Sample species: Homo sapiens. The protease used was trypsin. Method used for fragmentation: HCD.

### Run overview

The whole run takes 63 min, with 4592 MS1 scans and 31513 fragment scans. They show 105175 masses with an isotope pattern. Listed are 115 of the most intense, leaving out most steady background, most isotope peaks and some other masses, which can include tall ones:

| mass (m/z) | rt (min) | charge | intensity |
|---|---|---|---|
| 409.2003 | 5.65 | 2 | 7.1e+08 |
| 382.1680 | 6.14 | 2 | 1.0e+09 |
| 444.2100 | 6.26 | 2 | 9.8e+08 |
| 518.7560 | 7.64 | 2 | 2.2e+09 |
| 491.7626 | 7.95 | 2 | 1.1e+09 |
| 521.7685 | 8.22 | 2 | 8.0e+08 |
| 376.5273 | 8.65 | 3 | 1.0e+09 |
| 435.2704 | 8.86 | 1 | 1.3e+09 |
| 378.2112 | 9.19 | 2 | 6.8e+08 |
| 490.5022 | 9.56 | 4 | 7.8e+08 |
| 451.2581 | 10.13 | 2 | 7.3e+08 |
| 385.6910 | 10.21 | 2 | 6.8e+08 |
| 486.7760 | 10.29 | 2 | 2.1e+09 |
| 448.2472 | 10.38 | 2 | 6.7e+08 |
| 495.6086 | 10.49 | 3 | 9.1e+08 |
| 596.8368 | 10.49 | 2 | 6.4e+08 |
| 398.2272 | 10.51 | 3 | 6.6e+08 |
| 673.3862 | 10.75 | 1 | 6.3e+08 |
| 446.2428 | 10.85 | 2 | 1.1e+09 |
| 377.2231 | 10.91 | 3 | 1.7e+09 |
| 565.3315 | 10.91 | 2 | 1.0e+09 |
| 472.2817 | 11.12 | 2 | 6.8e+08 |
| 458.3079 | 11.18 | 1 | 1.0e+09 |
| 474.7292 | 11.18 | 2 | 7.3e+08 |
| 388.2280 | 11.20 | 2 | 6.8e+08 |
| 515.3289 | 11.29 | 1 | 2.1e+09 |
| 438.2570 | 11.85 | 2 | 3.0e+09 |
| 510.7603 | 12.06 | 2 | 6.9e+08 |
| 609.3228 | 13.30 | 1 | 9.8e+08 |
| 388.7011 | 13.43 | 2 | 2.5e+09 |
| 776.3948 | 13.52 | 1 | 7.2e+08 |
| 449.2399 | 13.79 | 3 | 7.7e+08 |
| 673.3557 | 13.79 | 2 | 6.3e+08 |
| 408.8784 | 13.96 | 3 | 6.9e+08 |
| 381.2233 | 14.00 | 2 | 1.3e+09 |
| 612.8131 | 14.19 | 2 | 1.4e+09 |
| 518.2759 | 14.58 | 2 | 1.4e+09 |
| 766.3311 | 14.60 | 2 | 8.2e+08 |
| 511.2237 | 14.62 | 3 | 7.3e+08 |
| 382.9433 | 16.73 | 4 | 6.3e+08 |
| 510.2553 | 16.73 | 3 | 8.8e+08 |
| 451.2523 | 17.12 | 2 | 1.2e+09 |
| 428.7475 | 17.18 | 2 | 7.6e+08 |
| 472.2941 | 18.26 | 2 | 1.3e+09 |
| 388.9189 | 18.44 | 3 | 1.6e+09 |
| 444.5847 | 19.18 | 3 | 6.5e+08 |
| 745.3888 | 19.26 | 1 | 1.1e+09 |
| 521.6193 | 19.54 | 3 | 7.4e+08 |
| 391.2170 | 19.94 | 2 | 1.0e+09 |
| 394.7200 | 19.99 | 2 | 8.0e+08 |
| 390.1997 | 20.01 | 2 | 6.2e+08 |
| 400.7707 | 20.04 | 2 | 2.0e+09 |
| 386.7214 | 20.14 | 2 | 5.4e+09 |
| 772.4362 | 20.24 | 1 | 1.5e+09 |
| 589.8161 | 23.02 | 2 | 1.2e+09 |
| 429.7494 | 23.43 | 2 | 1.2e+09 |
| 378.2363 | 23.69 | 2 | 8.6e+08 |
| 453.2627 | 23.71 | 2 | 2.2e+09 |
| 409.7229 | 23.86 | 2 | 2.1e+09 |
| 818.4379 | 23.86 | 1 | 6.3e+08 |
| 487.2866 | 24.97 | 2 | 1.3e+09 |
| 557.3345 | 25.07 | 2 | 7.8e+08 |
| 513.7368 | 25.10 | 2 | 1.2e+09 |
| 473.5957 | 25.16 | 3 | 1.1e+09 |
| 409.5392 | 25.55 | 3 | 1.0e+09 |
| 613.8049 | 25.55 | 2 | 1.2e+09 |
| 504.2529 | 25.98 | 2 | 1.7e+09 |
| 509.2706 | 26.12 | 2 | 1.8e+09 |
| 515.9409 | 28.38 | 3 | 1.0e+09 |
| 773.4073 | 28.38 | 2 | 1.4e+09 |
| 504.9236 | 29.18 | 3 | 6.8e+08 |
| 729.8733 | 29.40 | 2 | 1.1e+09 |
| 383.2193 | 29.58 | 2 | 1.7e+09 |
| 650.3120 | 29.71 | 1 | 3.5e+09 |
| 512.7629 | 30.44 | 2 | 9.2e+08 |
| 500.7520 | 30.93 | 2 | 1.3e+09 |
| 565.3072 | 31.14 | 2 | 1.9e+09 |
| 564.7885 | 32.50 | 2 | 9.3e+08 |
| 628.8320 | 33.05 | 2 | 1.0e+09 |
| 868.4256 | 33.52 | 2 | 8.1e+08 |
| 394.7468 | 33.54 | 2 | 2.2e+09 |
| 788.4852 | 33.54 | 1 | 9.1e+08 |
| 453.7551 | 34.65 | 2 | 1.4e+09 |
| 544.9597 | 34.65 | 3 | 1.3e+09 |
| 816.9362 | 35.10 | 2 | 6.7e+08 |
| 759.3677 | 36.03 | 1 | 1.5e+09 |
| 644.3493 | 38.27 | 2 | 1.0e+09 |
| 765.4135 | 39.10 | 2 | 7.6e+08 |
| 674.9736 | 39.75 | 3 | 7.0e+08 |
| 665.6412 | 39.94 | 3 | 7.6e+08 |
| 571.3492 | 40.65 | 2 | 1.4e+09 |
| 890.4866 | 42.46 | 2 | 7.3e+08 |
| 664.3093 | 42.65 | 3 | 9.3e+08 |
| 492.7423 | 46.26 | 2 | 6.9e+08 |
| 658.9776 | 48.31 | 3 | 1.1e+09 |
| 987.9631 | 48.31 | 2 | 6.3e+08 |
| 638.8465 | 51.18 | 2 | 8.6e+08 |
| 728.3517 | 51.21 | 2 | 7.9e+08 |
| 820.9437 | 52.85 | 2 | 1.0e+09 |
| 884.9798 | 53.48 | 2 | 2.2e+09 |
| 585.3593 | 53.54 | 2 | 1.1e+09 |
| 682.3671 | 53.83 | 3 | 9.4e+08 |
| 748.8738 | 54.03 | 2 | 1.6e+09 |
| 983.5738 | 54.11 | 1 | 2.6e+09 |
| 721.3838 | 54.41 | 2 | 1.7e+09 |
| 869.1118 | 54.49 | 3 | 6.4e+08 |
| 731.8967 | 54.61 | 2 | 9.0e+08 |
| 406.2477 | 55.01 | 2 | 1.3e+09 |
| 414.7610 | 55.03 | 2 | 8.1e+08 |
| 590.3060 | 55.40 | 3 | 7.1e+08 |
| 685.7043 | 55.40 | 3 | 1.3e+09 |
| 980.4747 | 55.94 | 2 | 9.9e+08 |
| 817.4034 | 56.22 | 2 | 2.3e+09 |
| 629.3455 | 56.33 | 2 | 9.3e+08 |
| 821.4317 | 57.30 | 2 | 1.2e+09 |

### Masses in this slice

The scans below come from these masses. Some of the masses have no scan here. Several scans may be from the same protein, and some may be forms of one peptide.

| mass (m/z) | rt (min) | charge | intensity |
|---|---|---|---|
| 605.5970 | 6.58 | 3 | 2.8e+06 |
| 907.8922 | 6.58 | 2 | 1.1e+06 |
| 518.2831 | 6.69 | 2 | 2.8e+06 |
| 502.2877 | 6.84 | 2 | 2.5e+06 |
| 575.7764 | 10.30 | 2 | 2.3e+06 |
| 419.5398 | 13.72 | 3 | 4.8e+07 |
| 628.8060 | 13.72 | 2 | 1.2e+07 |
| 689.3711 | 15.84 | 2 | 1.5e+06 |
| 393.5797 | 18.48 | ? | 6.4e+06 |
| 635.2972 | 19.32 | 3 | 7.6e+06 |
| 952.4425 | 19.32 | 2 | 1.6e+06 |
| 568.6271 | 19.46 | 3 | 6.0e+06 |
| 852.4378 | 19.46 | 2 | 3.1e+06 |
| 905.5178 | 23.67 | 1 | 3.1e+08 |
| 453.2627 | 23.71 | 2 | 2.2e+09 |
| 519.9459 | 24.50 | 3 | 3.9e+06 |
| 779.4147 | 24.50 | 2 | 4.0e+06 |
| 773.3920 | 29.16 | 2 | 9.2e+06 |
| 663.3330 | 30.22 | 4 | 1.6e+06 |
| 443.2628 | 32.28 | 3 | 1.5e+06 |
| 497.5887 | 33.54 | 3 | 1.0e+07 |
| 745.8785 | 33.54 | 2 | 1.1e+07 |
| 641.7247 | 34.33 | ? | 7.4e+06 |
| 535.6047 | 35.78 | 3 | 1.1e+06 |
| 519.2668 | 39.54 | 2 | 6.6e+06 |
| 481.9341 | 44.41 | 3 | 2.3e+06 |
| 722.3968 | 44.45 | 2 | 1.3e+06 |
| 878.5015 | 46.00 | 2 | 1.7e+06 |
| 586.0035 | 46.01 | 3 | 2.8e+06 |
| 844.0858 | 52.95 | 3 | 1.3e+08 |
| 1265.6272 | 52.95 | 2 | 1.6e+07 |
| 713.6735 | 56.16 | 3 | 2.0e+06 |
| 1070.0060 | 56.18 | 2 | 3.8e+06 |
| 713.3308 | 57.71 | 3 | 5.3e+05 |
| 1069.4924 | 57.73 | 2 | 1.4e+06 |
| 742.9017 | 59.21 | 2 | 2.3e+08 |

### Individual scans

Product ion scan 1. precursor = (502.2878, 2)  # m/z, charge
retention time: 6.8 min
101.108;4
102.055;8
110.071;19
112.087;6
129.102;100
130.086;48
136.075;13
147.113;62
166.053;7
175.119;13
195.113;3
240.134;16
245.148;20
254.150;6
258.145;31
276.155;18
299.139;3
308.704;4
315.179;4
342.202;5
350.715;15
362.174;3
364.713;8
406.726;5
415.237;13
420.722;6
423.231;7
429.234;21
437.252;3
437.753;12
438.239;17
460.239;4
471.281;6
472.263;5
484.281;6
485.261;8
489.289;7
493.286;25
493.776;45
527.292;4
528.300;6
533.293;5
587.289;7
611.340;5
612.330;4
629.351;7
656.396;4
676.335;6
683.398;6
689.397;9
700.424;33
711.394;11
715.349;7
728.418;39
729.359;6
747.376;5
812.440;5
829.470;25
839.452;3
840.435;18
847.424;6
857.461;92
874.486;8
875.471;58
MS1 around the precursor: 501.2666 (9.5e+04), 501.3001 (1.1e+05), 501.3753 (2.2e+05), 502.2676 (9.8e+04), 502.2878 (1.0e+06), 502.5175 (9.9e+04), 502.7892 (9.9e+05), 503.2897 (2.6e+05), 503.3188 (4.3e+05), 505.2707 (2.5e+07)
Explained peaks: 147.11 (y1), 276.16 (y2), 533.29 (y5), 689.40 (y6), 875.47 (y7), 438.24 (y7^2), 315.18 (b2), 471.28 (b3), 528.30 (b4), 629.35 (b5), 728.42 (b6), 364.71 (b6^2), 857.46 (b7), 429.23 (b7^2), 129.10 (y1-18), 130.09 (y1-17), 258.15 (y2-18), 611.34 (b5-18), 612.33 (b5-17), 711.39 (b6-17), 839.45 (b7-18), 840.44 (b7-17), 420.72 (b7-17^2), 101.11 (a1), 700.42 (a6), 829.47 (a7), 493.29 (precursor-18^2), 493.78 (precursor-17^2), 102.06 (E immonium), 112.09 (R-17 immonium)
Call: KWRGTVEK [secure, 99%]

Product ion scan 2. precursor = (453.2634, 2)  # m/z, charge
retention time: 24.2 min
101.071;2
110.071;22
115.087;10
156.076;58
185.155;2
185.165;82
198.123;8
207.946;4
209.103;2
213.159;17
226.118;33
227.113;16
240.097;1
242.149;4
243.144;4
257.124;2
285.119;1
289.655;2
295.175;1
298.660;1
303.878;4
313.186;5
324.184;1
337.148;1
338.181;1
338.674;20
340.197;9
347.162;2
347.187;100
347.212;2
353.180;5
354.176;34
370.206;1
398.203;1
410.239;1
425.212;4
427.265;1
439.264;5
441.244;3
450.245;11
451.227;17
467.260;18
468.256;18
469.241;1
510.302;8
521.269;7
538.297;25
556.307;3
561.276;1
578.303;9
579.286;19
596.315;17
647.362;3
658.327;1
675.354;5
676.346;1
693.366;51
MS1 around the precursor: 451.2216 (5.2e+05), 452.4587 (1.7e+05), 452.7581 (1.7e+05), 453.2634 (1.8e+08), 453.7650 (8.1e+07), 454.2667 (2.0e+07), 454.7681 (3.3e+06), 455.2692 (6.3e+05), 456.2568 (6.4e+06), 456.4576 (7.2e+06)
Explained peaks: 156.08 (y1), 227.11 (y2), 340.20 (y3), 468.26 (y4), 596.32 (y5), 298.66 (y5^2), 693.37 (y6), 347.19 (y6^2), 213.16 (b2), 209.10 (y2-18), 450.25 (y4-18), 451.23 (y4-17), 226.12 (y4-17^2), 579.29 (y5-17), 676.35 (y6-17), 338.67 (y6-17^2), 185.17 (a2), 242.15 (int(QL)), 257.12 (int(QQ)), 313.19 (int(QLA)), 354.18 (int(PQQ)), 370.21 (int(QQL)), 441.24 (int(QQLA)), 467.26 (int(PQQL)), 538.30 (int(PQQLA)), 101.07 (Q immonium), 110.07 (H immonium)
Call: LVPQQLAH [secure, 99%]

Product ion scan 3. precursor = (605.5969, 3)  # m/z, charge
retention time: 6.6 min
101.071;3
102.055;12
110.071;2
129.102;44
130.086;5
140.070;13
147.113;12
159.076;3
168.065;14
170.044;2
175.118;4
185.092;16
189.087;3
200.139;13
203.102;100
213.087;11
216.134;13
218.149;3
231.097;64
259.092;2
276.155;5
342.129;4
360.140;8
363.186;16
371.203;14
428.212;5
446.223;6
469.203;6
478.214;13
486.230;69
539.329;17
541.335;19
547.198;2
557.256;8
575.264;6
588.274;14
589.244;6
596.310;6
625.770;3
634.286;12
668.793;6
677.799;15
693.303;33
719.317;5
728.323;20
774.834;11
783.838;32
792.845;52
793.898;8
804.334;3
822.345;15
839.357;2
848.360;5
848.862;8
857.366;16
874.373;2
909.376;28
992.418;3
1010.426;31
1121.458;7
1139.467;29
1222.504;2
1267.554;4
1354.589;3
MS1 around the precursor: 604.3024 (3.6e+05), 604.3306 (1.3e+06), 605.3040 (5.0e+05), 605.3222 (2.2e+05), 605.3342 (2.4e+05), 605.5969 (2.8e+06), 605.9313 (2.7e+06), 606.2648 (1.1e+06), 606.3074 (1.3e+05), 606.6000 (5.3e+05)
Explained peaks: 147.11 (y1), 276.16 (y2), 363.19 (y3), 478.21 (y4), 693.30 (y6), 822.35 (y7), 909.38 (y8), 1010.43 (y9), 1139.47 (y10), 1267.55 (y11), 634.29 (y11^2), 1354.59 (y12), 677.80 (y12^2), 728.32 (y13^2), 792.85 (y14^2), 857.37 (y15^2), 231.10 (b2), 360.14 (b3), 129.10 (y1-18), 130.09 (y1-17), 589.24 (y5-17), 804.33 (y7-18), 992.42 (y9-18), 1121.46 (y10-18), 625.77 (y11-17^2), 668.79 (y12-18^2), 719.32 (y13-18^2), 783.84 (y14-18^2), 848.36 (y15-18^2), 213.09 (b2-18), 342.13 (b3-18), 203.10 (a2), 189.09 (int(TS)), 216.13 (int(SK)), 259.09 (int(EE)), 446.22 (int(ETSK)), 101.07 (Q immonium), 102.06 (E immonium), 848.86 (y15-18^2 iso1)
Call: TEETSKETSESQDSEK [secure, 99%]

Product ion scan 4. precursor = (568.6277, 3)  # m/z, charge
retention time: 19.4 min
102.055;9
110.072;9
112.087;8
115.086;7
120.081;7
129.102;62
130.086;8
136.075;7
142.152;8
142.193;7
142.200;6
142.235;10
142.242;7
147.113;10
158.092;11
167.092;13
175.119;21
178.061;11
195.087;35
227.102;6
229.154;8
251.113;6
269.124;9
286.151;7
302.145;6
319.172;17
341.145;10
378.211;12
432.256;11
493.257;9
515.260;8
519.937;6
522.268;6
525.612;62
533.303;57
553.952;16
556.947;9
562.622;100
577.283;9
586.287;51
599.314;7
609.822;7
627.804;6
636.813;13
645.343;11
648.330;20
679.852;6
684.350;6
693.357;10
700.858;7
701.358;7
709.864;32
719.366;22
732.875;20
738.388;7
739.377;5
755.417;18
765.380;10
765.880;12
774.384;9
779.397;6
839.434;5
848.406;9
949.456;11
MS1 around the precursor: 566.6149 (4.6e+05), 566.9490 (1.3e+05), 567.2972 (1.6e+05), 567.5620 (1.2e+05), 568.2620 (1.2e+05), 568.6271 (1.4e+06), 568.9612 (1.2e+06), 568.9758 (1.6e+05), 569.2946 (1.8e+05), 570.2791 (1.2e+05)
Explained peaks: 175.12 (y1), 319.17 (y3), 432.26 (y4), 533.30 (y5), 648.33 (y6), 719.37 (y7), 848.41 (y8), 949.46 (y9), 609.82 (y11^2), 645.34 (y12^2), 709.86 (y13^2), 525.61 (y14^3), 286.15 (b2), 599.31 (b5), 755.42 (b6), 378.21 (b6^2), 493.26 (b8^2), 586.29 (b10^2), 636.81 (b11^2), 693.36 (b12^2), 765.38 (b14^2), 158.09 (y1-17), 302.15 (y3-17), 701.36 (y7-18), 700.86 (y13-18^2), 779.40 (y14-17^2), 269.12 (b2-17), 738.39 (b6-17), 839.43 (b7-17), 577.28 (b10-18^2), 627.80 (b11-18^2), 684.35 (b12-18^2), 102.06 (a1), 562.62 (precursor-18^3), 112.09 (R-17 immonium), 765.88 (b14^2 iso1)
Call: EREALRTEADTISGR [secure, 99%]

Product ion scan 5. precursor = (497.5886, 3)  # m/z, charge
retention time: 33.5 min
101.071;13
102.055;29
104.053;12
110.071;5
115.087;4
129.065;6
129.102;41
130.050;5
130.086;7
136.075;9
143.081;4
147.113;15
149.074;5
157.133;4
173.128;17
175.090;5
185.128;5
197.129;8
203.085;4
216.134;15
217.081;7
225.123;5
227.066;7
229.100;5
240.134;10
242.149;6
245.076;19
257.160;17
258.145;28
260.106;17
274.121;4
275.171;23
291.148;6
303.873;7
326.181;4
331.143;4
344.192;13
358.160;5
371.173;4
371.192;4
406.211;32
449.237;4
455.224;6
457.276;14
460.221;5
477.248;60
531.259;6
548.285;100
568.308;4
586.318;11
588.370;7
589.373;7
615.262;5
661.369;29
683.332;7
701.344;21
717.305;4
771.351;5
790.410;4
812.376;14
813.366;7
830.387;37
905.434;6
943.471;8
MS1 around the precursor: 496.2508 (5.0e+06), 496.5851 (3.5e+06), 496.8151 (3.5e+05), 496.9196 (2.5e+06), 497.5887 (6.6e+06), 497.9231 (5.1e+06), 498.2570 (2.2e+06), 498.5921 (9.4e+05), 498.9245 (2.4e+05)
Explained peaks: 147.11 (y1), 275.17 (y2), 406.21 (y3), 477.25 (y4), 548.29 (y5), 661.37 (y6), 790.41 (y7), 905.43 (y8), 216.13 (b2), 344.19 (b3), 457.28 (b4), 586.32 (b5), 701.34 (b6), 830.39 (b7), 943.47 (b8), 129.10 (y1-18), 130.09 (y1-17), 257.16 (y2-18), 258.15 (y2-17), 460.22 (y4-17), 531.26 (y5-17), 326.18 (b3-18), 568.31 (b5-18), 683.33 (b6-18), 812.38 (b7-18), 813.37 (b7-17), 115.09 (int(AA-28)), 143.08 (int(AA)), 157.13 (int(LA-28)), 175.09 (int(AM-28)), 185.13 (int(LA)), 203.09 (int(AM)), 217.08 (int(ED-28)), 227.07 (int(ED-18)), 242.15 (int(QL)), 245.08 (int(ED)), 260.11 (int(MQ)), 274.12 (int(AAM)), 331.14 (int(AMQ)), 358.16 (int(LED)), 371.19 (int(QLE)), 101.07 (Q immonium), 102.06 (E immonium), 104.05 (M immonium)
Call: SKQLEDELAAMQK [secure, 99%]

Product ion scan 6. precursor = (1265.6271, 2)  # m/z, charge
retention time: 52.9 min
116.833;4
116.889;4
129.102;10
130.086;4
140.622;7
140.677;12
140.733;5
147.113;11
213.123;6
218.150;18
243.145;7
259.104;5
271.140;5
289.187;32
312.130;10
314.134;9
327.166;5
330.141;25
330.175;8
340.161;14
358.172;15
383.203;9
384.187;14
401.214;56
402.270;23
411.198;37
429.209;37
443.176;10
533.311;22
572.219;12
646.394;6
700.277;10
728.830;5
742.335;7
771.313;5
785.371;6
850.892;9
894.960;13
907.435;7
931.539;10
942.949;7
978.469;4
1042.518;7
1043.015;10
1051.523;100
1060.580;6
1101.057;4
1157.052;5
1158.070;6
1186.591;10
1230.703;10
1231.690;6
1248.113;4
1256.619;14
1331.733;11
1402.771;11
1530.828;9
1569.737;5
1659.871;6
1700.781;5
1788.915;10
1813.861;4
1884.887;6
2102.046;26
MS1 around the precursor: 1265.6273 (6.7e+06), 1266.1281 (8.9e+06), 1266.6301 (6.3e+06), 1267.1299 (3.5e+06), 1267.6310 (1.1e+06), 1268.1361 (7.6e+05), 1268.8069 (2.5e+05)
Explained peaks: 147.11 (y1), 218.15 (y2), 289.19 (y3), 402.27 (y4), 533.31 (y5), 646.39 (y6), 931.54 (y8), 1060.58 (y9), 1331.73 (y12), 1402.77 (y13), 1530.83 (y14), 1659.87 (y15), 1788.92 (y16), 894.96 (y16^2), 2102.05 (y19), 1051.52 (y19^2), 1101.06 (y20^2), 1158.07 (y22^2), 1186.59 (y23^2), 330.14 (b5), 429.21 (b6), 742.34 (b9), 1157.05 (b23^2), 129.10 (y1-18), 130.09 (y1-17), 1042.52 (y19-18^2), 1043.02 (y19-17^2), 312.13 (b5-18), 411.20 (b6-18), 401.21 (a6), 1256.62 (precursor-18^2), 259.10 (int(SGGG)), 271.14 (int(GGGV)), 314.13 (int(PTD)), 358.17 (int(QATG)), 443.18 (int(PTDE)), 572.22 (int(PTDEE)), 700.28 (int(PTDEEQ))
Call: ASGGGVPTDEEQATGLEREIMLAAK [secure, 99%]

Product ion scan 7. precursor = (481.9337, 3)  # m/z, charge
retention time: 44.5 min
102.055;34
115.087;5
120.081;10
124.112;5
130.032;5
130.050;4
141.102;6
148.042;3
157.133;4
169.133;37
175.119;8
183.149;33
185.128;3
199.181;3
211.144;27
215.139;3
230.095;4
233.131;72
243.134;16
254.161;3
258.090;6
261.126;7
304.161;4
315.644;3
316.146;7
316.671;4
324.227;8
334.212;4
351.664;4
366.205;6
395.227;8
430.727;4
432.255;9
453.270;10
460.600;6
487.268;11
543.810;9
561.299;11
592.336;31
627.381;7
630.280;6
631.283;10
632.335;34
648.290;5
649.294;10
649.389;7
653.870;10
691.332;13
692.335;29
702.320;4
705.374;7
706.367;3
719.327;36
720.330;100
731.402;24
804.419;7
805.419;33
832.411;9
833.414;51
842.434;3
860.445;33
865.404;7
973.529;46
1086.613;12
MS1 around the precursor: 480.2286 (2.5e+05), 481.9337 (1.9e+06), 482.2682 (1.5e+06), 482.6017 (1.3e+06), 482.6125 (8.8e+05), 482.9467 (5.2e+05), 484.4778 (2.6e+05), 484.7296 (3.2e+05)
Explained peaks: 175.12 (y1), 304.16 (y2), 432.26 (y3), 561.30 (y4), 632.34 (y5), 316.67 (y5^2), 731.40 (y6), 366.21 (y6^2), 860.45 (y7), 430.73 (y7^2), 973.53 (y8), 487.27 (y8^2), 1086.61 (y9), 543.81 (y9^2), 592.34 (y10^2), 395.23 (y10^3), 261.13 (b2), 842.43 (y7-18), 649.39 (b6-64), 233.13 (a2), 460.60 (precursor-64^3), 324.23 (int(LPL)), 453.27 (int(PLLE)), 102.06 (E immonium)
Call: M[Oxidation]LPLLEVAEKER [secure, 99%]

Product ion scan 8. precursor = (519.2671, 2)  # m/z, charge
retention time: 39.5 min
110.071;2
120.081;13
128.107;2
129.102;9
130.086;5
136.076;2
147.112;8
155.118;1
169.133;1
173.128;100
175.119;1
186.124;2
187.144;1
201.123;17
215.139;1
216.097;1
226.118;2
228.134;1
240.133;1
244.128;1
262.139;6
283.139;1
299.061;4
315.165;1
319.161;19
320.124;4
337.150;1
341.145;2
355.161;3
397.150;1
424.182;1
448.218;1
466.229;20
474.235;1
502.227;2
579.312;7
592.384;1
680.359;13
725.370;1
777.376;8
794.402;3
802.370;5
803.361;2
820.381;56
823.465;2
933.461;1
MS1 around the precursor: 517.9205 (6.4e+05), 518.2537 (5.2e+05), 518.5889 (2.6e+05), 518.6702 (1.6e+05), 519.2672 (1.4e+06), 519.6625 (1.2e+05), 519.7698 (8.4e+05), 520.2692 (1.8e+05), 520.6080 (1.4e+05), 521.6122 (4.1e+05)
Explained peaks: -
Call: not identified

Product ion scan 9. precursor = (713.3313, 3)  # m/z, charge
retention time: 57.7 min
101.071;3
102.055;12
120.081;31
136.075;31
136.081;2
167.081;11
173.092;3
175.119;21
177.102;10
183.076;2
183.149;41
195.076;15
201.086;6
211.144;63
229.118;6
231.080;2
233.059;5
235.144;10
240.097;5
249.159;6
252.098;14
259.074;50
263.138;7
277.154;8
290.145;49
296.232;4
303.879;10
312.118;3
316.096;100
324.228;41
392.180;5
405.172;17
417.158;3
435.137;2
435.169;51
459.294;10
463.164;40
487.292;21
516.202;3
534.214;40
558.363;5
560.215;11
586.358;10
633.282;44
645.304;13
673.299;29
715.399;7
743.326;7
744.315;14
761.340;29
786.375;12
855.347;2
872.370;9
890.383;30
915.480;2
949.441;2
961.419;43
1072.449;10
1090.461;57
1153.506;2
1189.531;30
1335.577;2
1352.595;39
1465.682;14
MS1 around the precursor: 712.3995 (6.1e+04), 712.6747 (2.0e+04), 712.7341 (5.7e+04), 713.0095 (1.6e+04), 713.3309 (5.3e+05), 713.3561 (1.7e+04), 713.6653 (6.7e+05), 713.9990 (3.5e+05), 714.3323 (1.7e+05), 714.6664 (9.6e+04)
Explained peaks: 175.12 (y1), 290.15 (y2), 405.17 (y3), 534.21 (y4), 633.28 (y5), 761.34 (y6), 890.38 (y7), 961.42 (y8), 1090.46 (y9), 1189.53 (y10), 1352.60 (y11), 1465.68 (y12), 259.07 (b2), 316.10 (b3), 463.16 (b4), 560.22 (b5), 673.30 (b6), 949.44 (b8), 516.20 (y4-18), 743.33 (y6-18), 744.32 (y6-17), 872.37 (y7-18), 1072.45 (y9-18), 1335.58 (y11-17), 195.08 (b2-64), 252.10 (b3-64), 231.08 (a2), 435.17 (a4), 645.30 (a6), 173.09 (int(EA-28)), 183.08 (int(EA-18)), 183.15 (int(PL-28)), 201.09 (int(EA)), 211.14 (int(PL)), 229.12 (int(VE)), 235.14 (int(YV-28)), 249.16 (int(IY-28)), 263.14 (int(YV)), 277.15 (int(IY)), 324.23 (int(PLI)), 392.18 (int(YVE)), 487.29 (int(PLIY)), 586.36 (int(PLIYV)), 715.40 (int(PLIYVE)), 101.07 (Q immonium), 102.06 (E immonium), 120.08 (F immonium), 136.08 (Y immonium)
Call: [Gln->pyro-Glu]-QM[Oxidation]GFPLIYVEAEQVEDDR [secure, 99%]

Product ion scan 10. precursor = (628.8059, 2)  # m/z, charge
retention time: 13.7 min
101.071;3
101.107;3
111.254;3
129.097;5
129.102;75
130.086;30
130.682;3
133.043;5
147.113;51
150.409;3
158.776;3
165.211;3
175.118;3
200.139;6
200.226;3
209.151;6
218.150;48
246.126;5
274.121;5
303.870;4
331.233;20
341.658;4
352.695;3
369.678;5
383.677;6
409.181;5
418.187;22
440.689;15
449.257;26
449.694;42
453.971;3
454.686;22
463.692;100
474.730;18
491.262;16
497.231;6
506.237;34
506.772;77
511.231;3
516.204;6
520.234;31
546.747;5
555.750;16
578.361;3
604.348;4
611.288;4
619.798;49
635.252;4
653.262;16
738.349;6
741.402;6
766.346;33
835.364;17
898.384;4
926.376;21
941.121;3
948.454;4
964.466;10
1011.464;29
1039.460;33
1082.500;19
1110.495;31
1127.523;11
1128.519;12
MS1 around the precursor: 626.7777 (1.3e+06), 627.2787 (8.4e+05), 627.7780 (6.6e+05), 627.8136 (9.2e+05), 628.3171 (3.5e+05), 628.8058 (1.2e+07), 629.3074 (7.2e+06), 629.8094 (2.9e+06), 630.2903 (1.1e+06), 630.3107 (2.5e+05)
Explained peaks: 147.11 (y1), 218.15 (y2), 331.23 (y3), 491.26 (y4), 604.35 (y5), 741.40 (y6), 449.26 (y7^2), 506.77 (y8^2), 516.20 (b4), 653.26 (b5), 766.35 (b6), 383.68 (b6^2), 926.38 (b7), 463.69 (b7^2), 1039.46 (b8), 520.23 (b8^2), 1110.50 (b9), 555.75 (b9^2), 129.10 (y1-18), 130.09 (y1-17), 200.14 (y2-18), 635.25 (b5-18), 454.69 (b7-18^2), 511.23 (b8-18^2), 546.75 (b9-18^2), 738.35 (a6), 898.38 (a7), 1011.46 (a8), 1082.50 (a9), 619.80 (precursor-18^2), 246.13 (int(LC[Carbamidomethyl]-28)), 274.12 (int(LC[Carbamidomethyl])), 101.11 (K immonium), 133.04 (C(cam) immonium)
Call: EDDRHLC[Carbamidomethyl]LAK [secure, 99%]

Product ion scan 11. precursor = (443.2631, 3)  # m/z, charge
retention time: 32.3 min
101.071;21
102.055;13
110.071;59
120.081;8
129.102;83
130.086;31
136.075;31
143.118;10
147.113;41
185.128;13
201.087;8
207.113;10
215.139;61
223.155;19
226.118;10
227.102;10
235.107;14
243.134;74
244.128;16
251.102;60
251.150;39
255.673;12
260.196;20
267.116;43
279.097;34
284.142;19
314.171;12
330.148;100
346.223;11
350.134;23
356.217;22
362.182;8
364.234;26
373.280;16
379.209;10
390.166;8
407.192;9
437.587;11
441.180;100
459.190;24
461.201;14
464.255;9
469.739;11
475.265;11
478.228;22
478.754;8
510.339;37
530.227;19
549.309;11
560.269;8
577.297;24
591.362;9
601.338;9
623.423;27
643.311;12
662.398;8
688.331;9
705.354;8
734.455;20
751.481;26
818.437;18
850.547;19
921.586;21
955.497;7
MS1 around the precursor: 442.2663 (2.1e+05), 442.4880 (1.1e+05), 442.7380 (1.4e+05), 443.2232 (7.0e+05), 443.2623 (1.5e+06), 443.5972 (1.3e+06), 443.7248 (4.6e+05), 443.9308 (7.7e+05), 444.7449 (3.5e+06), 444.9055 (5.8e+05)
Explained peaks: 147.11 (y1), 260.20 (y2), 373.28 (y3), 510.34 (y4), 255.67 (y4^2), 623.42 (y5), 751.48 (y6), 850.55 (y7), 921.59 (y8), 244.13 (b2), 407.19 (b3), 478.23 (b4), 577.30 (b5), 705.35 (b6), 818.44 (b7), 955.50 (b8), 129.10 (y1-18), 130.09 (y1-17), 734.46 (y6-17), 226.12 (b2-18), 227.10 (b2-17), 390.17 (b3-17), 461.20 (b4-17), 560.27 (b5-17), 688.33 (b6-17), 469.74 (b8-17^2), 437.59 (precursor-17^3), 350.13 (int(DYA)), 364.23 (int(IHI)), 379.21 (int(QIH)), 101.07 (Q immonium), 110.07 (H immonium), 136.08 (Y immonium)
Call: KDYAVQIHILK [secure, 99%]

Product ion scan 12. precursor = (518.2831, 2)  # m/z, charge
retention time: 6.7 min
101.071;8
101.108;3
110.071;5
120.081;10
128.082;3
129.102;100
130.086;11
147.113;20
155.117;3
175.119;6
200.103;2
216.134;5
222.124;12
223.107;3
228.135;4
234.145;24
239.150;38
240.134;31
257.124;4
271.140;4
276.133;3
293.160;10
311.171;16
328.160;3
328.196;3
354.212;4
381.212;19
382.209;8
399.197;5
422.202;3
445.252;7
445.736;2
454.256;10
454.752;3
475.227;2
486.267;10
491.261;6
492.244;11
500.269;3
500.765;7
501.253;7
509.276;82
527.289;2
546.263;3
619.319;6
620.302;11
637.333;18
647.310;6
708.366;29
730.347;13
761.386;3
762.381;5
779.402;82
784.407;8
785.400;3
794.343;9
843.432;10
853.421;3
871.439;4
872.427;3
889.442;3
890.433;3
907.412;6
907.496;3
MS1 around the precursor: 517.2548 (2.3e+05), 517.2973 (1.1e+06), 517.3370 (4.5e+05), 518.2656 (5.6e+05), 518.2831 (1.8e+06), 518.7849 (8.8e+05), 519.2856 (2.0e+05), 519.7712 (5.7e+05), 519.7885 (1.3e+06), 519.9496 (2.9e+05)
Explained peaks: 147.11 (y1), 234.15 (y2), 381.21 (y3), 509.28 (y4), 637.33 (y5), 708.37 (y6), 779.40 (y7), 907.50 (y8), 454.26 (y8^2), 328.20 (b3), 527.29 (b5), 889.44 (b8), 129.10 (y1-18), 130.09 (y1-17), 216.13 (y2-18), 491.26 (y4-18), 492.24 (y4-17), 619.32 (y5-18), 620.30 (y5-17), 761.39 (y7-18), 762.38 (y7-17), 445.25 (y8-18^2), 445.74 (y8-17^2), 239.15 (b2-18), 240.13 (b2-17), 311.17 (b3-17), 382.21 (b4-17), 784.41 (b7-18), 785.40 (b7-17), 871.44 (b8-18), 872.43 (b8-17), 101.07 (a1), 200.10 (int(AQ)), 257.12 (int(QQ)), 271.14 (int(AAQ)), 276.13 (int(QF)), 328.16 (int(AQQ)), 399.20 (int(AAQQ)), 475.23 (int(AQQF)), 101.11 (K immonium), 120.08 (F immonium)
Call: QKAAQQFSK [secure, 99%]

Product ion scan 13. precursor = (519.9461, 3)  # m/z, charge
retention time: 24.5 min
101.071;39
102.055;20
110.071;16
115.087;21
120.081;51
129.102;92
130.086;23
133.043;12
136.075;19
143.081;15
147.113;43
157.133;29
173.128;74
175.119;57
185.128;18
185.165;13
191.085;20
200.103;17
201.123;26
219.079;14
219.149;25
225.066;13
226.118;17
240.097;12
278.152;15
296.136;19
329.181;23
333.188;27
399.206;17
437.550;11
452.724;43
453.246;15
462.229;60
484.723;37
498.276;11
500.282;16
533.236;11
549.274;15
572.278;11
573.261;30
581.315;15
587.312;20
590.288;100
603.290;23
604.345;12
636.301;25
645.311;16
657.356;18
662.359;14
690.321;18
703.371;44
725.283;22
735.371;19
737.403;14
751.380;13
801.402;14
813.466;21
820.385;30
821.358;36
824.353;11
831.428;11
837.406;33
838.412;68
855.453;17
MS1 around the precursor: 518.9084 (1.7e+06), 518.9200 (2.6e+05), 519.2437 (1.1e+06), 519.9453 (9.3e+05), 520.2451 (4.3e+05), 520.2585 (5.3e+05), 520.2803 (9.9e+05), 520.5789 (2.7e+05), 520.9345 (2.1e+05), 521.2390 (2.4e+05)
Explained peaks: 175.12 (y1), 333.19 (y3), 462.23 (y4), 590.29 (y5), 703.37 (y6), 831.43 (y7), 855.45 (b7), 572.28 (y5-18), 573.26 (y5-17), 101.07 (Q immonium), 102.06 (E immonium)
Call: VKELEQQLQESAR [secure, 99%]

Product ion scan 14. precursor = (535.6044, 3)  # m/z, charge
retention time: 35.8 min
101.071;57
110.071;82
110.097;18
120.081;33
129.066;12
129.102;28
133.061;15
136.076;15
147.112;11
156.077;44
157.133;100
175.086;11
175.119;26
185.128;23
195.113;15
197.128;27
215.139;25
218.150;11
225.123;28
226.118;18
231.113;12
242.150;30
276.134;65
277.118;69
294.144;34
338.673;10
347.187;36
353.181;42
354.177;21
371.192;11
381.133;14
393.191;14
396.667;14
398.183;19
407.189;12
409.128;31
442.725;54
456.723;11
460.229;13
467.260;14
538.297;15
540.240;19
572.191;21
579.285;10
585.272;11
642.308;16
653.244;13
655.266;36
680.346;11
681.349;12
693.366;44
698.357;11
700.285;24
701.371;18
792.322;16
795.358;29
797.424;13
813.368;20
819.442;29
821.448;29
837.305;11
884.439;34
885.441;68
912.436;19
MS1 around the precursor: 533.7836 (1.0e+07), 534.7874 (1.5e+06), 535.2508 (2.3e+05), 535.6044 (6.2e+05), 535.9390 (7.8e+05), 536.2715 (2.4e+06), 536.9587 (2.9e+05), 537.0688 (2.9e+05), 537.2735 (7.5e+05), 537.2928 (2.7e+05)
Explained peaks: 156.08 (y1), 693.37 (y6), 347.19 (y6^2), 409.13 (b4), 572.19 (b5), 700.29 (b6), 813.37 (b7), 407.19 (b7^2), 912.44 (b8), 456.72 (b8^2), 226.12 (y4-17^2), 579.29 (y5-17), 338.67 (y6-17^2), 795.36 (b7-18), 398.18 (b7-18^2), 381.13 (a4), 884.44 (a8), 354.18 (int(PQQ)), 467.26 (int(PQQL)), 538.30 (int(PQQLA)), 101.07 (Q immonium), 110.07 (H immonium), 136.08 (Y immonium)
Call: C[Pyro-carbamidomethyl]GAHYKLVPQQLAH [outside chance, 35%]

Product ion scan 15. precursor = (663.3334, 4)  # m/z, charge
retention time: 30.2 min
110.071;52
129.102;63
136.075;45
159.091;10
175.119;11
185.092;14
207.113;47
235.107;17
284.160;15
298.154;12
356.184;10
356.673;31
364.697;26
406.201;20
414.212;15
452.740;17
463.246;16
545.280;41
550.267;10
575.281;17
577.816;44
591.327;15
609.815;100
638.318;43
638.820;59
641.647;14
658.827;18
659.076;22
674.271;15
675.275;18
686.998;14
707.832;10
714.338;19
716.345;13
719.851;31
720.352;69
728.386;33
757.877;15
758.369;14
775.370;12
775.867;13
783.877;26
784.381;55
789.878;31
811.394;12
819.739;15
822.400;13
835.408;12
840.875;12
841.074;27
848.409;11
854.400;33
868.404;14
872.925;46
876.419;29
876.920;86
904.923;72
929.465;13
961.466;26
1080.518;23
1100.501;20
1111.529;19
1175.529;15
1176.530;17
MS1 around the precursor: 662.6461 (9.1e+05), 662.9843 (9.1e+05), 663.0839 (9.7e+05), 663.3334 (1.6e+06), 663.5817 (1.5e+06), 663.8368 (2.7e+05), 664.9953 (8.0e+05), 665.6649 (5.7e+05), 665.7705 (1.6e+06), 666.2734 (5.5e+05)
Explained peaks: 609.82 (y10^2), 789.88 (y14^2), 854.40 (y15^2), 904.92 (y16^2), 961.47 (y17^2), 687.00 (y18^3), 1111.53 (y19^2), 841.07 (y21^3), 591.33 (b4), 728.39 (b5), 364.70 (b5^2), 716.35 (b12^2), 129.10 (y1-18), 577.82 (y10-64^2), 757.88 (y14-64^2), 822.40 (y15-64^2), 872.93 (y16-64^2), 929.47 (y17-64^2), 298.15 (b2-17), 356.18 (b5-17^2), 463.25 (b7-17^2), 707.83 (b12-17^2), 414.21 (int(IYH)), 110.07 (H immonium), 136.08 (Y immonium), 159.09 (W immonium)
Call: KWIYHLTEGSTDLRTEGRPDM[Oxidation]K with an M+1 precursor [probable, 85%]

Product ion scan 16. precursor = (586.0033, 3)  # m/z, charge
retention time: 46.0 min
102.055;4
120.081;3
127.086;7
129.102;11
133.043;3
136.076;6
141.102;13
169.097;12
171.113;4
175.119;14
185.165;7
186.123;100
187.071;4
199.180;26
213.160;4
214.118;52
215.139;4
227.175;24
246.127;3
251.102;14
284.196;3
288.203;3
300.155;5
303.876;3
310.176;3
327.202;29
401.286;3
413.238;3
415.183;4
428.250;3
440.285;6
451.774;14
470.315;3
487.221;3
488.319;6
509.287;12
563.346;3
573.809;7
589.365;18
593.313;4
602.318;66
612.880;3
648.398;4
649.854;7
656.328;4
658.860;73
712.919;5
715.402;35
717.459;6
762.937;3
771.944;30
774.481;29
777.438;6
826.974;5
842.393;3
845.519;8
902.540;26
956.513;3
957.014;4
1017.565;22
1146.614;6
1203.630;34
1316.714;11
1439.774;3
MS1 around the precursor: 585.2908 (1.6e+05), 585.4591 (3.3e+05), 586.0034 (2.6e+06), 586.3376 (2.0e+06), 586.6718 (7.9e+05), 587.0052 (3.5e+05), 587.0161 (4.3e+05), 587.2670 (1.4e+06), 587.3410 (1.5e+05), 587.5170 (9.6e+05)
Explained peaks: 175.12 (y1), 288.20 (y2), 401.29 (y3), 488.32 (y4), 589.37 (y5), 717.46 (y6), 774.48 (y7), 845.52 (y8), 902.54 (y9), 451.77 (y9^2), 1017.57 (y10), 509.29 (y10^2), 1146.61 (y11), 573.81 (y11^2), 1203.63 (y12), 602.32 (y12^2), 1316.71 (y13), 658.86 (y13^2), 715.40 (y14^2), 771.94 (y15^2), 214.12 (b2), 327.20 (b3), 440.29 (b4), 593.31 (y12-18^2), 649.85 (y13-18^2), 762.94 (y15-18^2), 310.18 (b3-17), 186.12 (a2), 171.11 (int(LG)), 185.17 (int(VL-28)), 187.07 (int(GE)), 199.18 (int(LL-28)), 213.16 (int(VL)), 227.18 (int(LL)), 284.20 (int(LLG)), 300.16 (int(LGE)), 413.24 (int(LLGE)), 415.18 (int(LGED)), 102.06 (E immonium)
Call: NVLLLGEDGAGKTSLIR [secure, 99%]

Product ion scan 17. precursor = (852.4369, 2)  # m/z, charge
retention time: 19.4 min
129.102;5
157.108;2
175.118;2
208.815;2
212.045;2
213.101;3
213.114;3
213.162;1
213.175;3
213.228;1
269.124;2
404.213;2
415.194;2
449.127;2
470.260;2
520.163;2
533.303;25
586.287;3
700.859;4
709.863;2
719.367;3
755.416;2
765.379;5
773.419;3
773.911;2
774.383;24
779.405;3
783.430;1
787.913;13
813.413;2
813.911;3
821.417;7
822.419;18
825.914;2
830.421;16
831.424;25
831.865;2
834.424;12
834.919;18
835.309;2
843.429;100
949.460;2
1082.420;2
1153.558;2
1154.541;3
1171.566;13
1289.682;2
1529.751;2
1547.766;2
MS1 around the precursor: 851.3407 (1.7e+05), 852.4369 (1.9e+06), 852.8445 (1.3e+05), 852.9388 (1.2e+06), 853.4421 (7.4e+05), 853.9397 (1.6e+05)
Same neutral mass as scan 4, in a different charge state and at about the same time. Recurring here: that scan's b6, b10^2, b14^2, y1, y5, y7, y9 and y13^2.
Explained peaks: 175.12 (y1), 533.30 (y5), 719.37 (y7), 949.46 (y9), 1289.68 (y12), 709.86 (y13^2), 787.91 (y14^2), 415.19 (b3), 755.42 (b6), 1171.57 (b10), 586.29 (b10^2), 1529.75 (b14), 765.38 (b14^2), 157.11 (y1-18), 700.86 (y13-18^2), 779.41 (y14-17^2), 269.12 (b2-17), 1153.56 (b10-18), 1154.54 (b10-17), 843.43 (precursor-18^2)
Call: EREALRTEADTISGR [secure, 99%]

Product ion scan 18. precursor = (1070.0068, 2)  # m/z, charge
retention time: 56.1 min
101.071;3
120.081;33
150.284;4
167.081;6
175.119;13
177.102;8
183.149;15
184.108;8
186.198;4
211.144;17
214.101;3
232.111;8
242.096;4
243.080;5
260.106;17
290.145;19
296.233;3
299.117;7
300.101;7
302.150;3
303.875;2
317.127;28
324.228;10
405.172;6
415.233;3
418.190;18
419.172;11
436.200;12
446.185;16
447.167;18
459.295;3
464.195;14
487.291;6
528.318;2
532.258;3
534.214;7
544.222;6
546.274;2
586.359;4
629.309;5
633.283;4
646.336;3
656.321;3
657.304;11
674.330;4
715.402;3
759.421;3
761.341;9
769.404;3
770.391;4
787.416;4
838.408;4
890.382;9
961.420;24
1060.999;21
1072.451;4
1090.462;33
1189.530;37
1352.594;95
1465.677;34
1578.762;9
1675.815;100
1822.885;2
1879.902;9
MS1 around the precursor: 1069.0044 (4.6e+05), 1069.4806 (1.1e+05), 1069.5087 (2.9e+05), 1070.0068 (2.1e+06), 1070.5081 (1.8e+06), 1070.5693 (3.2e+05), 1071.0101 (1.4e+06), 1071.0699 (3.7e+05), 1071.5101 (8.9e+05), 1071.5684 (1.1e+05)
Against scan 9, this peptide measures about 1.03 Da heavier. Recurring here: that scan's y5, y6, y7, y8, y9, y10, y11 and y12. Moved by the same mass: scan 9's b2 to 260.11, b3 to 317.13, b4 to 464.20, b6 to 674.33.
Explained peaks: 175.12 (y1), 290.15 (y2), 405.17 (y3), 534.21 (y4), 633.28 (y5), 761.34 (y6), 890.38 (y7), 961.42 (y8), 1090.46 (y9), 1189.53 (y10), 1352.59 (y11), 1465.68 (y12), 1578.76 (y13), 1675.82 (y14), 838.41 (y14^2), 1822.89 (y15), 1879.90 (y16), 260.11 (b2), 317.13 (b3), 464.20 (b4), 674.33 (b6), 787.42 (b7), 1072.45 (y9-18), 242.10 (b2-18), 243.08 (b2-17), 299.12 (b3-18), 300.10 (b3-17), 446.19 (b4-18), 447.17 (b4-17), 544.22 (b5-17), 656.32 (b6-18), 657.30 (b6-17), 769.40 (b7-18), 770.39 (b7-17), 101.07 (a1), 232.11 (a2), 436.20 (a4), 646.34 (a6), 759.42 (a7), 1061.00 (precursor-18^2), 183.15 (int(PL-28)), 211.14 (int(PL)), 302.15 (int(GFP)), 324.23 (int(PLI)), 415.23 (int(GFPL)), 487.29 (int(PLIY)), 586.36 (int(PLIYV)), 715.40 (int(PLIYVE)), 120.08 (F immonium)
Call: QMGFPLIYVEAEQVEDDR [secure, 99%]

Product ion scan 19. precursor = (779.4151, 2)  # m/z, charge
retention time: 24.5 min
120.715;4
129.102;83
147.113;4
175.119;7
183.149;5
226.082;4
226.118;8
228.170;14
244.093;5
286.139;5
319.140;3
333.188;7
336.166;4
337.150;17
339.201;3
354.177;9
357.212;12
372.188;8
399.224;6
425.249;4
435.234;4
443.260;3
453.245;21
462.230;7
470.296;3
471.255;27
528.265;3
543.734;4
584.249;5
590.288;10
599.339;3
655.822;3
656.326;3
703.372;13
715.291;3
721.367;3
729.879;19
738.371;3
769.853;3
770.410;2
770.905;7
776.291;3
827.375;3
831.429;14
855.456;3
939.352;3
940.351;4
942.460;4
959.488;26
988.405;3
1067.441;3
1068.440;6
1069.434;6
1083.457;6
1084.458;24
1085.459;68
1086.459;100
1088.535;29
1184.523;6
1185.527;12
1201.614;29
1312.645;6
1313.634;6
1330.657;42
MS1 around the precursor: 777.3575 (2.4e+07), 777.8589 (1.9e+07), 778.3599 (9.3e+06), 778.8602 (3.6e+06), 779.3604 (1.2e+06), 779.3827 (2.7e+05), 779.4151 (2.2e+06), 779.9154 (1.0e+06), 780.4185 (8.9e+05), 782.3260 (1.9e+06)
The same neutral mass as scan 13, at another charge and at about the same time. The peaks in common include scan 13's b7, y1, y3, y4, y5, y6 and y7.
Explained peaks: 175.12 (y1), 333.19 (y3), 462.23 (y4), 590.29 (y5), 703.37 (y6), 831.43 (y7), 959.49 (y8), 1088.54 (y9), 1201.61 (y10), 1330.66 (y11), 729.88 (y12^2), 228.17 (b2), 357.21 (b3), 470.30 (b4), 599.34 (b5), 855.46 (b7), 942.46 (y8-17), 1312.65 (y11-18), 1313.63 (y11-17), 721.37 (y12-17^2), 339.20 (b3-18), 770.41 (precursor-18^2), 770.91 (precursor-17^2)
Call: VKELEQQLQESAR [secure, 99%]

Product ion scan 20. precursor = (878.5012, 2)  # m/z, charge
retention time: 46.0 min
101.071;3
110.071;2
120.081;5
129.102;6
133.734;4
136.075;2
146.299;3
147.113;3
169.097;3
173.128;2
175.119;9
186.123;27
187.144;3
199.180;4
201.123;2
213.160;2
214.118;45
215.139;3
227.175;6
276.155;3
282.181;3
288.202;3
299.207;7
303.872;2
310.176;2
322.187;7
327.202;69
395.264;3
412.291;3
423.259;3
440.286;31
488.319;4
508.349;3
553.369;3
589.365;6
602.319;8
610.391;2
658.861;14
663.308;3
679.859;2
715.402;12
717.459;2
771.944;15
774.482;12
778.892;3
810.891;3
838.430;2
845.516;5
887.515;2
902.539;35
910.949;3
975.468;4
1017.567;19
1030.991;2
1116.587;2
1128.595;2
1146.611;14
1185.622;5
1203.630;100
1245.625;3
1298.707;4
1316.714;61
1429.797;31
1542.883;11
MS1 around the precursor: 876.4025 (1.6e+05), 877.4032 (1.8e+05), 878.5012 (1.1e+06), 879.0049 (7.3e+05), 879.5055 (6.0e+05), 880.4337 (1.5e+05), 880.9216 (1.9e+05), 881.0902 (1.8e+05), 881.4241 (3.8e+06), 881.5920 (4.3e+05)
Same neutral mass as scan 16, at another charge and at about the same time. Recurring here: scan 16's y10, y11, y12, y12^2, y13, y13^2, y14^2 and y15^2.
Explained peaks: 175.12 (y1), 288.20 (y2), 488.32 (y4), 589.37 (y5), 717.46 (y6), 774.48 (y7), 845.52 (y8), 423.26 (y8^2), 902.54 (y9), 1017.57 (y10), 1146.61 (y11), 1203.63 (y12), 602.32 (y12^2), 1316.71 (y13), 658.86 (y13^2), 1429.80 (y14), 715.40 (y14^2), 1542.88 (y15), 771.94 (y15^2), 214.12 (b2), 327.20 (b3), 440.29 (b4), 553.37 (b5), 610.39 (b6), 1128.60 (y11-18), 1185.62 (y12-18), 1298.71 (y13-18), 310.18 (b3-17), 186.12 (a2), 299.21 (a3), 412.29 (a4), 173.13 (int(SL-28)), 199.18 (int(LL-28)), 201.12 (int(SL)), 213.16 (int(VL)), 227.18 (int(LL))
Call: NVLLLGEDGAGKTSLIR [secure, 99%]

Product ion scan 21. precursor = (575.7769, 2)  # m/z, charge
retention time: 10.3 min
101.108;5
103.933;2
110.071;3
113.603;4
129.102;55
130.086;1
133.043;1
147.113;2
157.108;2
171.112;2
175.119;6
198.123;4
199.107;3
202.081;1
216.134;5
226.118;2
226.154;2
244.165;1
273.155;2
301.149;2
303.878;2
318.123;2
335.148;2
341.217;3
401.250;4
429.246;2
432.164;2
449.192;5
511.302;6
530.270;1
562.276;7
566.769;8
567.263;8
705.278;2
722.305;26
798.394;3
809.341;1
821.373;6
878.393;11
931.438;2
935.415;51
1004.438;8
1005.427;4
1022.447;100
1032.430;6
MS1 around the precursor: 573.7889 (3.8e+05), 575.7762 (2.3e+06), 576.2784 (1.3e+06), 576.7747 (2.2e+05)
Explained peaks: 175.12 (y1), 335.15 (y2), 449.19 (y3), 562.28 (y4), 722.31 (y5), 821.37 (y6), 878.39 (y7), 935.42 (y8), 1022.45 (y9), 216.13 (b2), 273.16 (b3), 429.25 (b5), 157.11 (y1-18), 318.12 (y2-17), 432.16 (y3-17), 705.28 (y5-17), 1004.44 (y9-18), 1005.43 (y9-17), 198.12 (b2-18), 199.11 (b2-17), 798.39 (b8-18), 101.11 (a1), 401.25 (a5), 566.77 (precursor-18^2), 567.26 (precursor-17^2), 202.08 (int(SGG)), 301.15 (int(SGGV)), 133.04 (C(cam) immonium)
Call: KSGGVC[Carbamidomethyl]LNC[Carbamidomethyl]R [secure, 99%]

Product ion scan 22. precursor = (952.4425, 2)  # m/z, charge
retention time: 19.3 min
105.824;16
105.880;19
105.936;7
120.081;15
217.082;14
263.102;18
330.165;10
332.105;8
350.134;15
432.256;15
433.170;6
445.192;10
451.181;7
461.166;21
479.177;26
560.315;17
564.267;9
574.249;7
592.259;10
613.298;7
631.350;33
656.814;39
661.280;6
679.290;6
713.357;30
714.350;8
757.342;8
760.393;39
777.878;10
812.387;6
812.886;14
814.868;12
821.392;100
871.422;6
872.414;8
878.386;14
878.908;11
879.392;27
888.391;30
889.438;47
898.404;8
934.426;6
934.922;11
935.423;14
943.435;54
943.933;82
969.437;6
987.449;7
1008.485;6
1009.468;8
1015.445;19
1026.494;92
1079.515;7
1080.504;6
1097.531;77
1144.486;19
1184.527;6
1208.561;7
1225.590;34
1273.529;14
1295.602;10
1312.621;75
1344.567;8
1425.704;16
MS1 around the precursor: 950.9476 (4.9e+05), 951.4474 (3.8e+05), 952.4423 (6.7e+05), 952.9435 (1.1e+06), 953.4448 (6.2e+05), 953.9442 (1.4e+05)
Explained peaks: 432.26 (y3), 560.32 (y4), 631.35 (y5), 760.39 (y6), 889.44 (y7), 1026.49 (y8), 1097.53 (y9), 1225.59 (y10), 613.30 (y10^2), 1312.62 (y11), 656.81 (y11^2), 1425.70 (y12), 713.36 (y12^2), 777.88 (y13^2), 821.39 (y14^2), 878.91 (y15^2), 263.10 (b2), 350.13 (b3), 479.18 (b4), 592.26 (b5), 679.29 (b6), 878.39 (b8), 1015.45 (b9), 1144.49 (b10), 1273.53 (b11), 1344.57 (b12), 814.87 (b14^2), 879.39 (b15^2), 871.42 (y7-18), 872.41 (y7-17), 1008.49 (y8-18), 1009.47 (y8-17), 1079.52 (y9-18), 1080.50 (y9-17), 1208.56 (y10-17), 1295.60 (y11-17), 812.39 (y14-18^2), 812.89 (y14-17^2), 461.17 (b4-18), 574.25 (b5-18), 661.28 (b6-18), 451.18 (a4), 564.27 (a5), 987.45 (a9), 943.44 (precursor-18^2), 943.93 (precursor-17^2), 217.08 (int(SE)), 330.17 (int(SEL)), 445.19 (int(DSEL)), 120.08 (F immonium)
Call: FDSELSQAHEEAQREK [secure, 99%]

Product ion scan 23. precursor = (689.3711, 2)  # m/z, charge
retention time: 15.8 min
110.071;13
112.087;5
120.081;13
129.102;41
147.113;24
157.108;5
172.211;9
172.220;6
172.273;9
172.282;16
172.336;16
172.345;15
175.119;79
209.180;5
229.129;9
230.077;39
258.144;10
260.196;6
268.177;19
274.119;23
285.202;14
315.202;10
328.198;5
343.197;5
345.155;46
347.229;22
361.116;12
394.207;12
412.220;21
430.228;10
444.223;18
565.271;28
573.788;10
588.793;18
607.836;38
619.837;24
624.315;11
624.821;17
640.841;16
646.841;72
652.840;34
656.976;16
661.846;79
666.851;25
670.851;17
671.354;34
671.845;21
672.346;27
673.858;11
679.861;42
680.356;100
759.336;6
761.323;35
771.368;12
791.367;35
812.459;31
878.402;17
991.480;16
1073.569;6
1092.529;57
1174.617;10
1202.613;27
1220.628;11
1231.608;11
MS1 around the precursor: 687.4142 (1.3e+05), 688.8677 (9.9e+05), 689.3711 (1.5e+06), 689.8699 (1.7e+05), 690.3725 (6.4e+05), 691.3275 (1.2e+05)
Explained peaks: 175.12 (y1), 565.27 (y4), 791.37 (y6), 878.40 (y7), 991.48 (y8), 1092.53 (y9), 624.82 (y10^2), 285.20 (b2), 812.46 (b7), 1073.57 (b9), 1202.61 (b10), 157.11 (y1-18), 1231.61 (y10-17), 268.18 (b2-17), 1174.62 (a10), 679.86 (precursor-18^2), 680.36 (precursor-17^2), 112.09 (R-17 immonium), 120.08 (F immonium)
Call: KRTLSPEFNER with an M+1 precursor [secure, 99%]

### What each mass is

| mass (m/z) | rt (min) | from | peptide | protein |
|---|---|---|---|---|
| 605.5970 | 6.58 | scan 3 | TEETSKETSESQDSEK | MRPS31 |
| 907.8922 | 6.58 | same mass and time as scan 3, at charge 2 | TEETSKETSESQDSEK | MRPS31 |
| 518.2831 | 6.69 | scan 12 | QKAAQQFSK | MYO18A |
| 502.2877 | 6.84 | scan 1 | KWRGTVEK | PACSIN3 |
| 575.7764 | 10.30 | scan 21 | KSGGVC[Carbamidomethyl]LNC[Carbamidomethyl]R | NTN1 |
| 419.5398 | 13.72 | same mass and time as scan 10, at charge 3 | EDDRHLC[Carbamidomethyl]LAK | OLFML3 |
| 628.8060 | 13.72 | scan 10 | EDDRHLC[Carbamidomethyl]LAK | OLFML3 |
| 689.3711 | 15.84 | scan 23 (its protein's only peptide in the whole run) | KRTLSPEFNER with an M+1 precursor | ESYT1 (rests on one peptide) |
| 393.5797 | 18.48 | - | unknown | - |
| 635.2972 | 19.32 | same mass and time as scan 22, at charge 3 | FDSELSQAHEEAQREK | MYO18A |
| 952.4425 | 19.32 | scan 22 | FDSELSQAHEEAQREK | MYO18A |
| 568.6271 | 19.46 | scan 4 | EREALRTEADTISGR | OLFML3 |
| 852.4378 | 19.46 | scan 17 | EREALRTEADTISGR | OLFML3 |
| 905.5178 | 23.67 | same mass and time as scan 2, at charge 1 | LVPQQLAH | COX5B |
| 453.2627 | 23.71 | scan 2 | LVPQQLAH | COX5B |
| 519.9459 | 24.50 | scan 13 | VKELEQQLQESAR | PHLDB1 |
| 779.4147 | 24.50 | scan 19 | VKELEQQLQESAR | PHLDB1 |
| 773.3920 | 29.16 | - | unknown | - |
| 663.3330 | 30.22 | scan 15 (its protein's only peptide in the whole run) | KWIYHLTEGSTDLRTEGRPDM[Oxidation]K with an M+1 precursor | APOM (rests on one peptide) |
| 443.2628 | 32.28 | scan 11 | KDYAVQIHILK | NTN1 |
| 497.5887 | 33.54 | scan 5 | SKQLEDELAAMQK | TPM3 |
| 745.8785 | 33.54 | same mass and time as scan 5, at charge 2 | SKQLEDELAAMQK | TPM3 |
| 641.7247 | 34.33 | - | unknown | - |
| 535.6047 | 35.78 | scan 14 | C[Pyro-carbamidomethyl]GAHYKLVPQQLAH (only a guess) | COX5B, if the peptide is right |
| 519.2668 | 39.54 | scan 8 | unknown | - |
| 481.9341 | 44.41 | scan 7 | M[Oxidation]LPLLEVAEKER | OLFML3 |
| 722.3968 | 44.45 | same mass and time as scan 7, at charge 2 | M[Oxidation]LPLLEVAEKER | OLFML3 |
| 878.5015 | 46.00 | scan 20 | NVLLLGEDGAGKTSLIR | DYNC1LI1 |
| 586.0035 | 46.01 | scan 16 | NVLLLGEDGAGKTSLIR | DYNC1LI1 |
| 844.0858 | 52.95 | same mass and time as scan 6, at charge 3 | ASGGGVPTDEEQATGLEREIMLAAK | COX5B |
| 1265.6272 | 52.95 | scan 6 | ASGGGVPTDEEQATGLEREIMLAAK | COX5B |
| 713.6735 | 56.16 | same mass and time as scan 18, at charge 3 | QMGFPLIYVEAEQVEDDR | NPEPPS |
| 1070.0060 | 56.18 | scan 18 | QMGFPLIYVEAEQVEDDR | NPEPPS |
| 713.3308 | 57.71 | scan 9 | [Gln->pyro-Glu]-QM[Oxidation]GFPLIYVEAEQVEDDR | NPEPPS |
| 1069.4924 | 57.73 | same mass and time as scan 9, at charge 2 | [Gln->pyro-Glu]-QM[Oxidation]GFPLIYVEAEQVEDDR | NPEPPS |
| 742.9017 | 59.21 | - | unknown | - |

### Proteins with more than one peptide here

- Scans 2 and 6: 2 peptides of Cytochrome c oxidase subunit 5B, mitochondrial (COX5B, P10606). These scans cover residues 32-56 and 122-129 of its 129 residues. Scan 14 may belong here too.
- Scans 4, 7, 10 and 17: 3 peptides of Olfactomedin-like protein 3 (OLFML3, Q9NRN5). These scans cover residues 62-86 and 291-300 of its 406 residues.
- Scans 11 and 21: 2 peptides of Netrin-1 (NTN1, O95631). These scans cover residues 363-372 and 493-503 of its 604 residues.
- Scans 12 and 22: 2 peptides of Unconventional myosin-XVIIIa (MYO18A, Q92614). These scans cover residues 636-644 and 1463-1478 of its 2054 residues.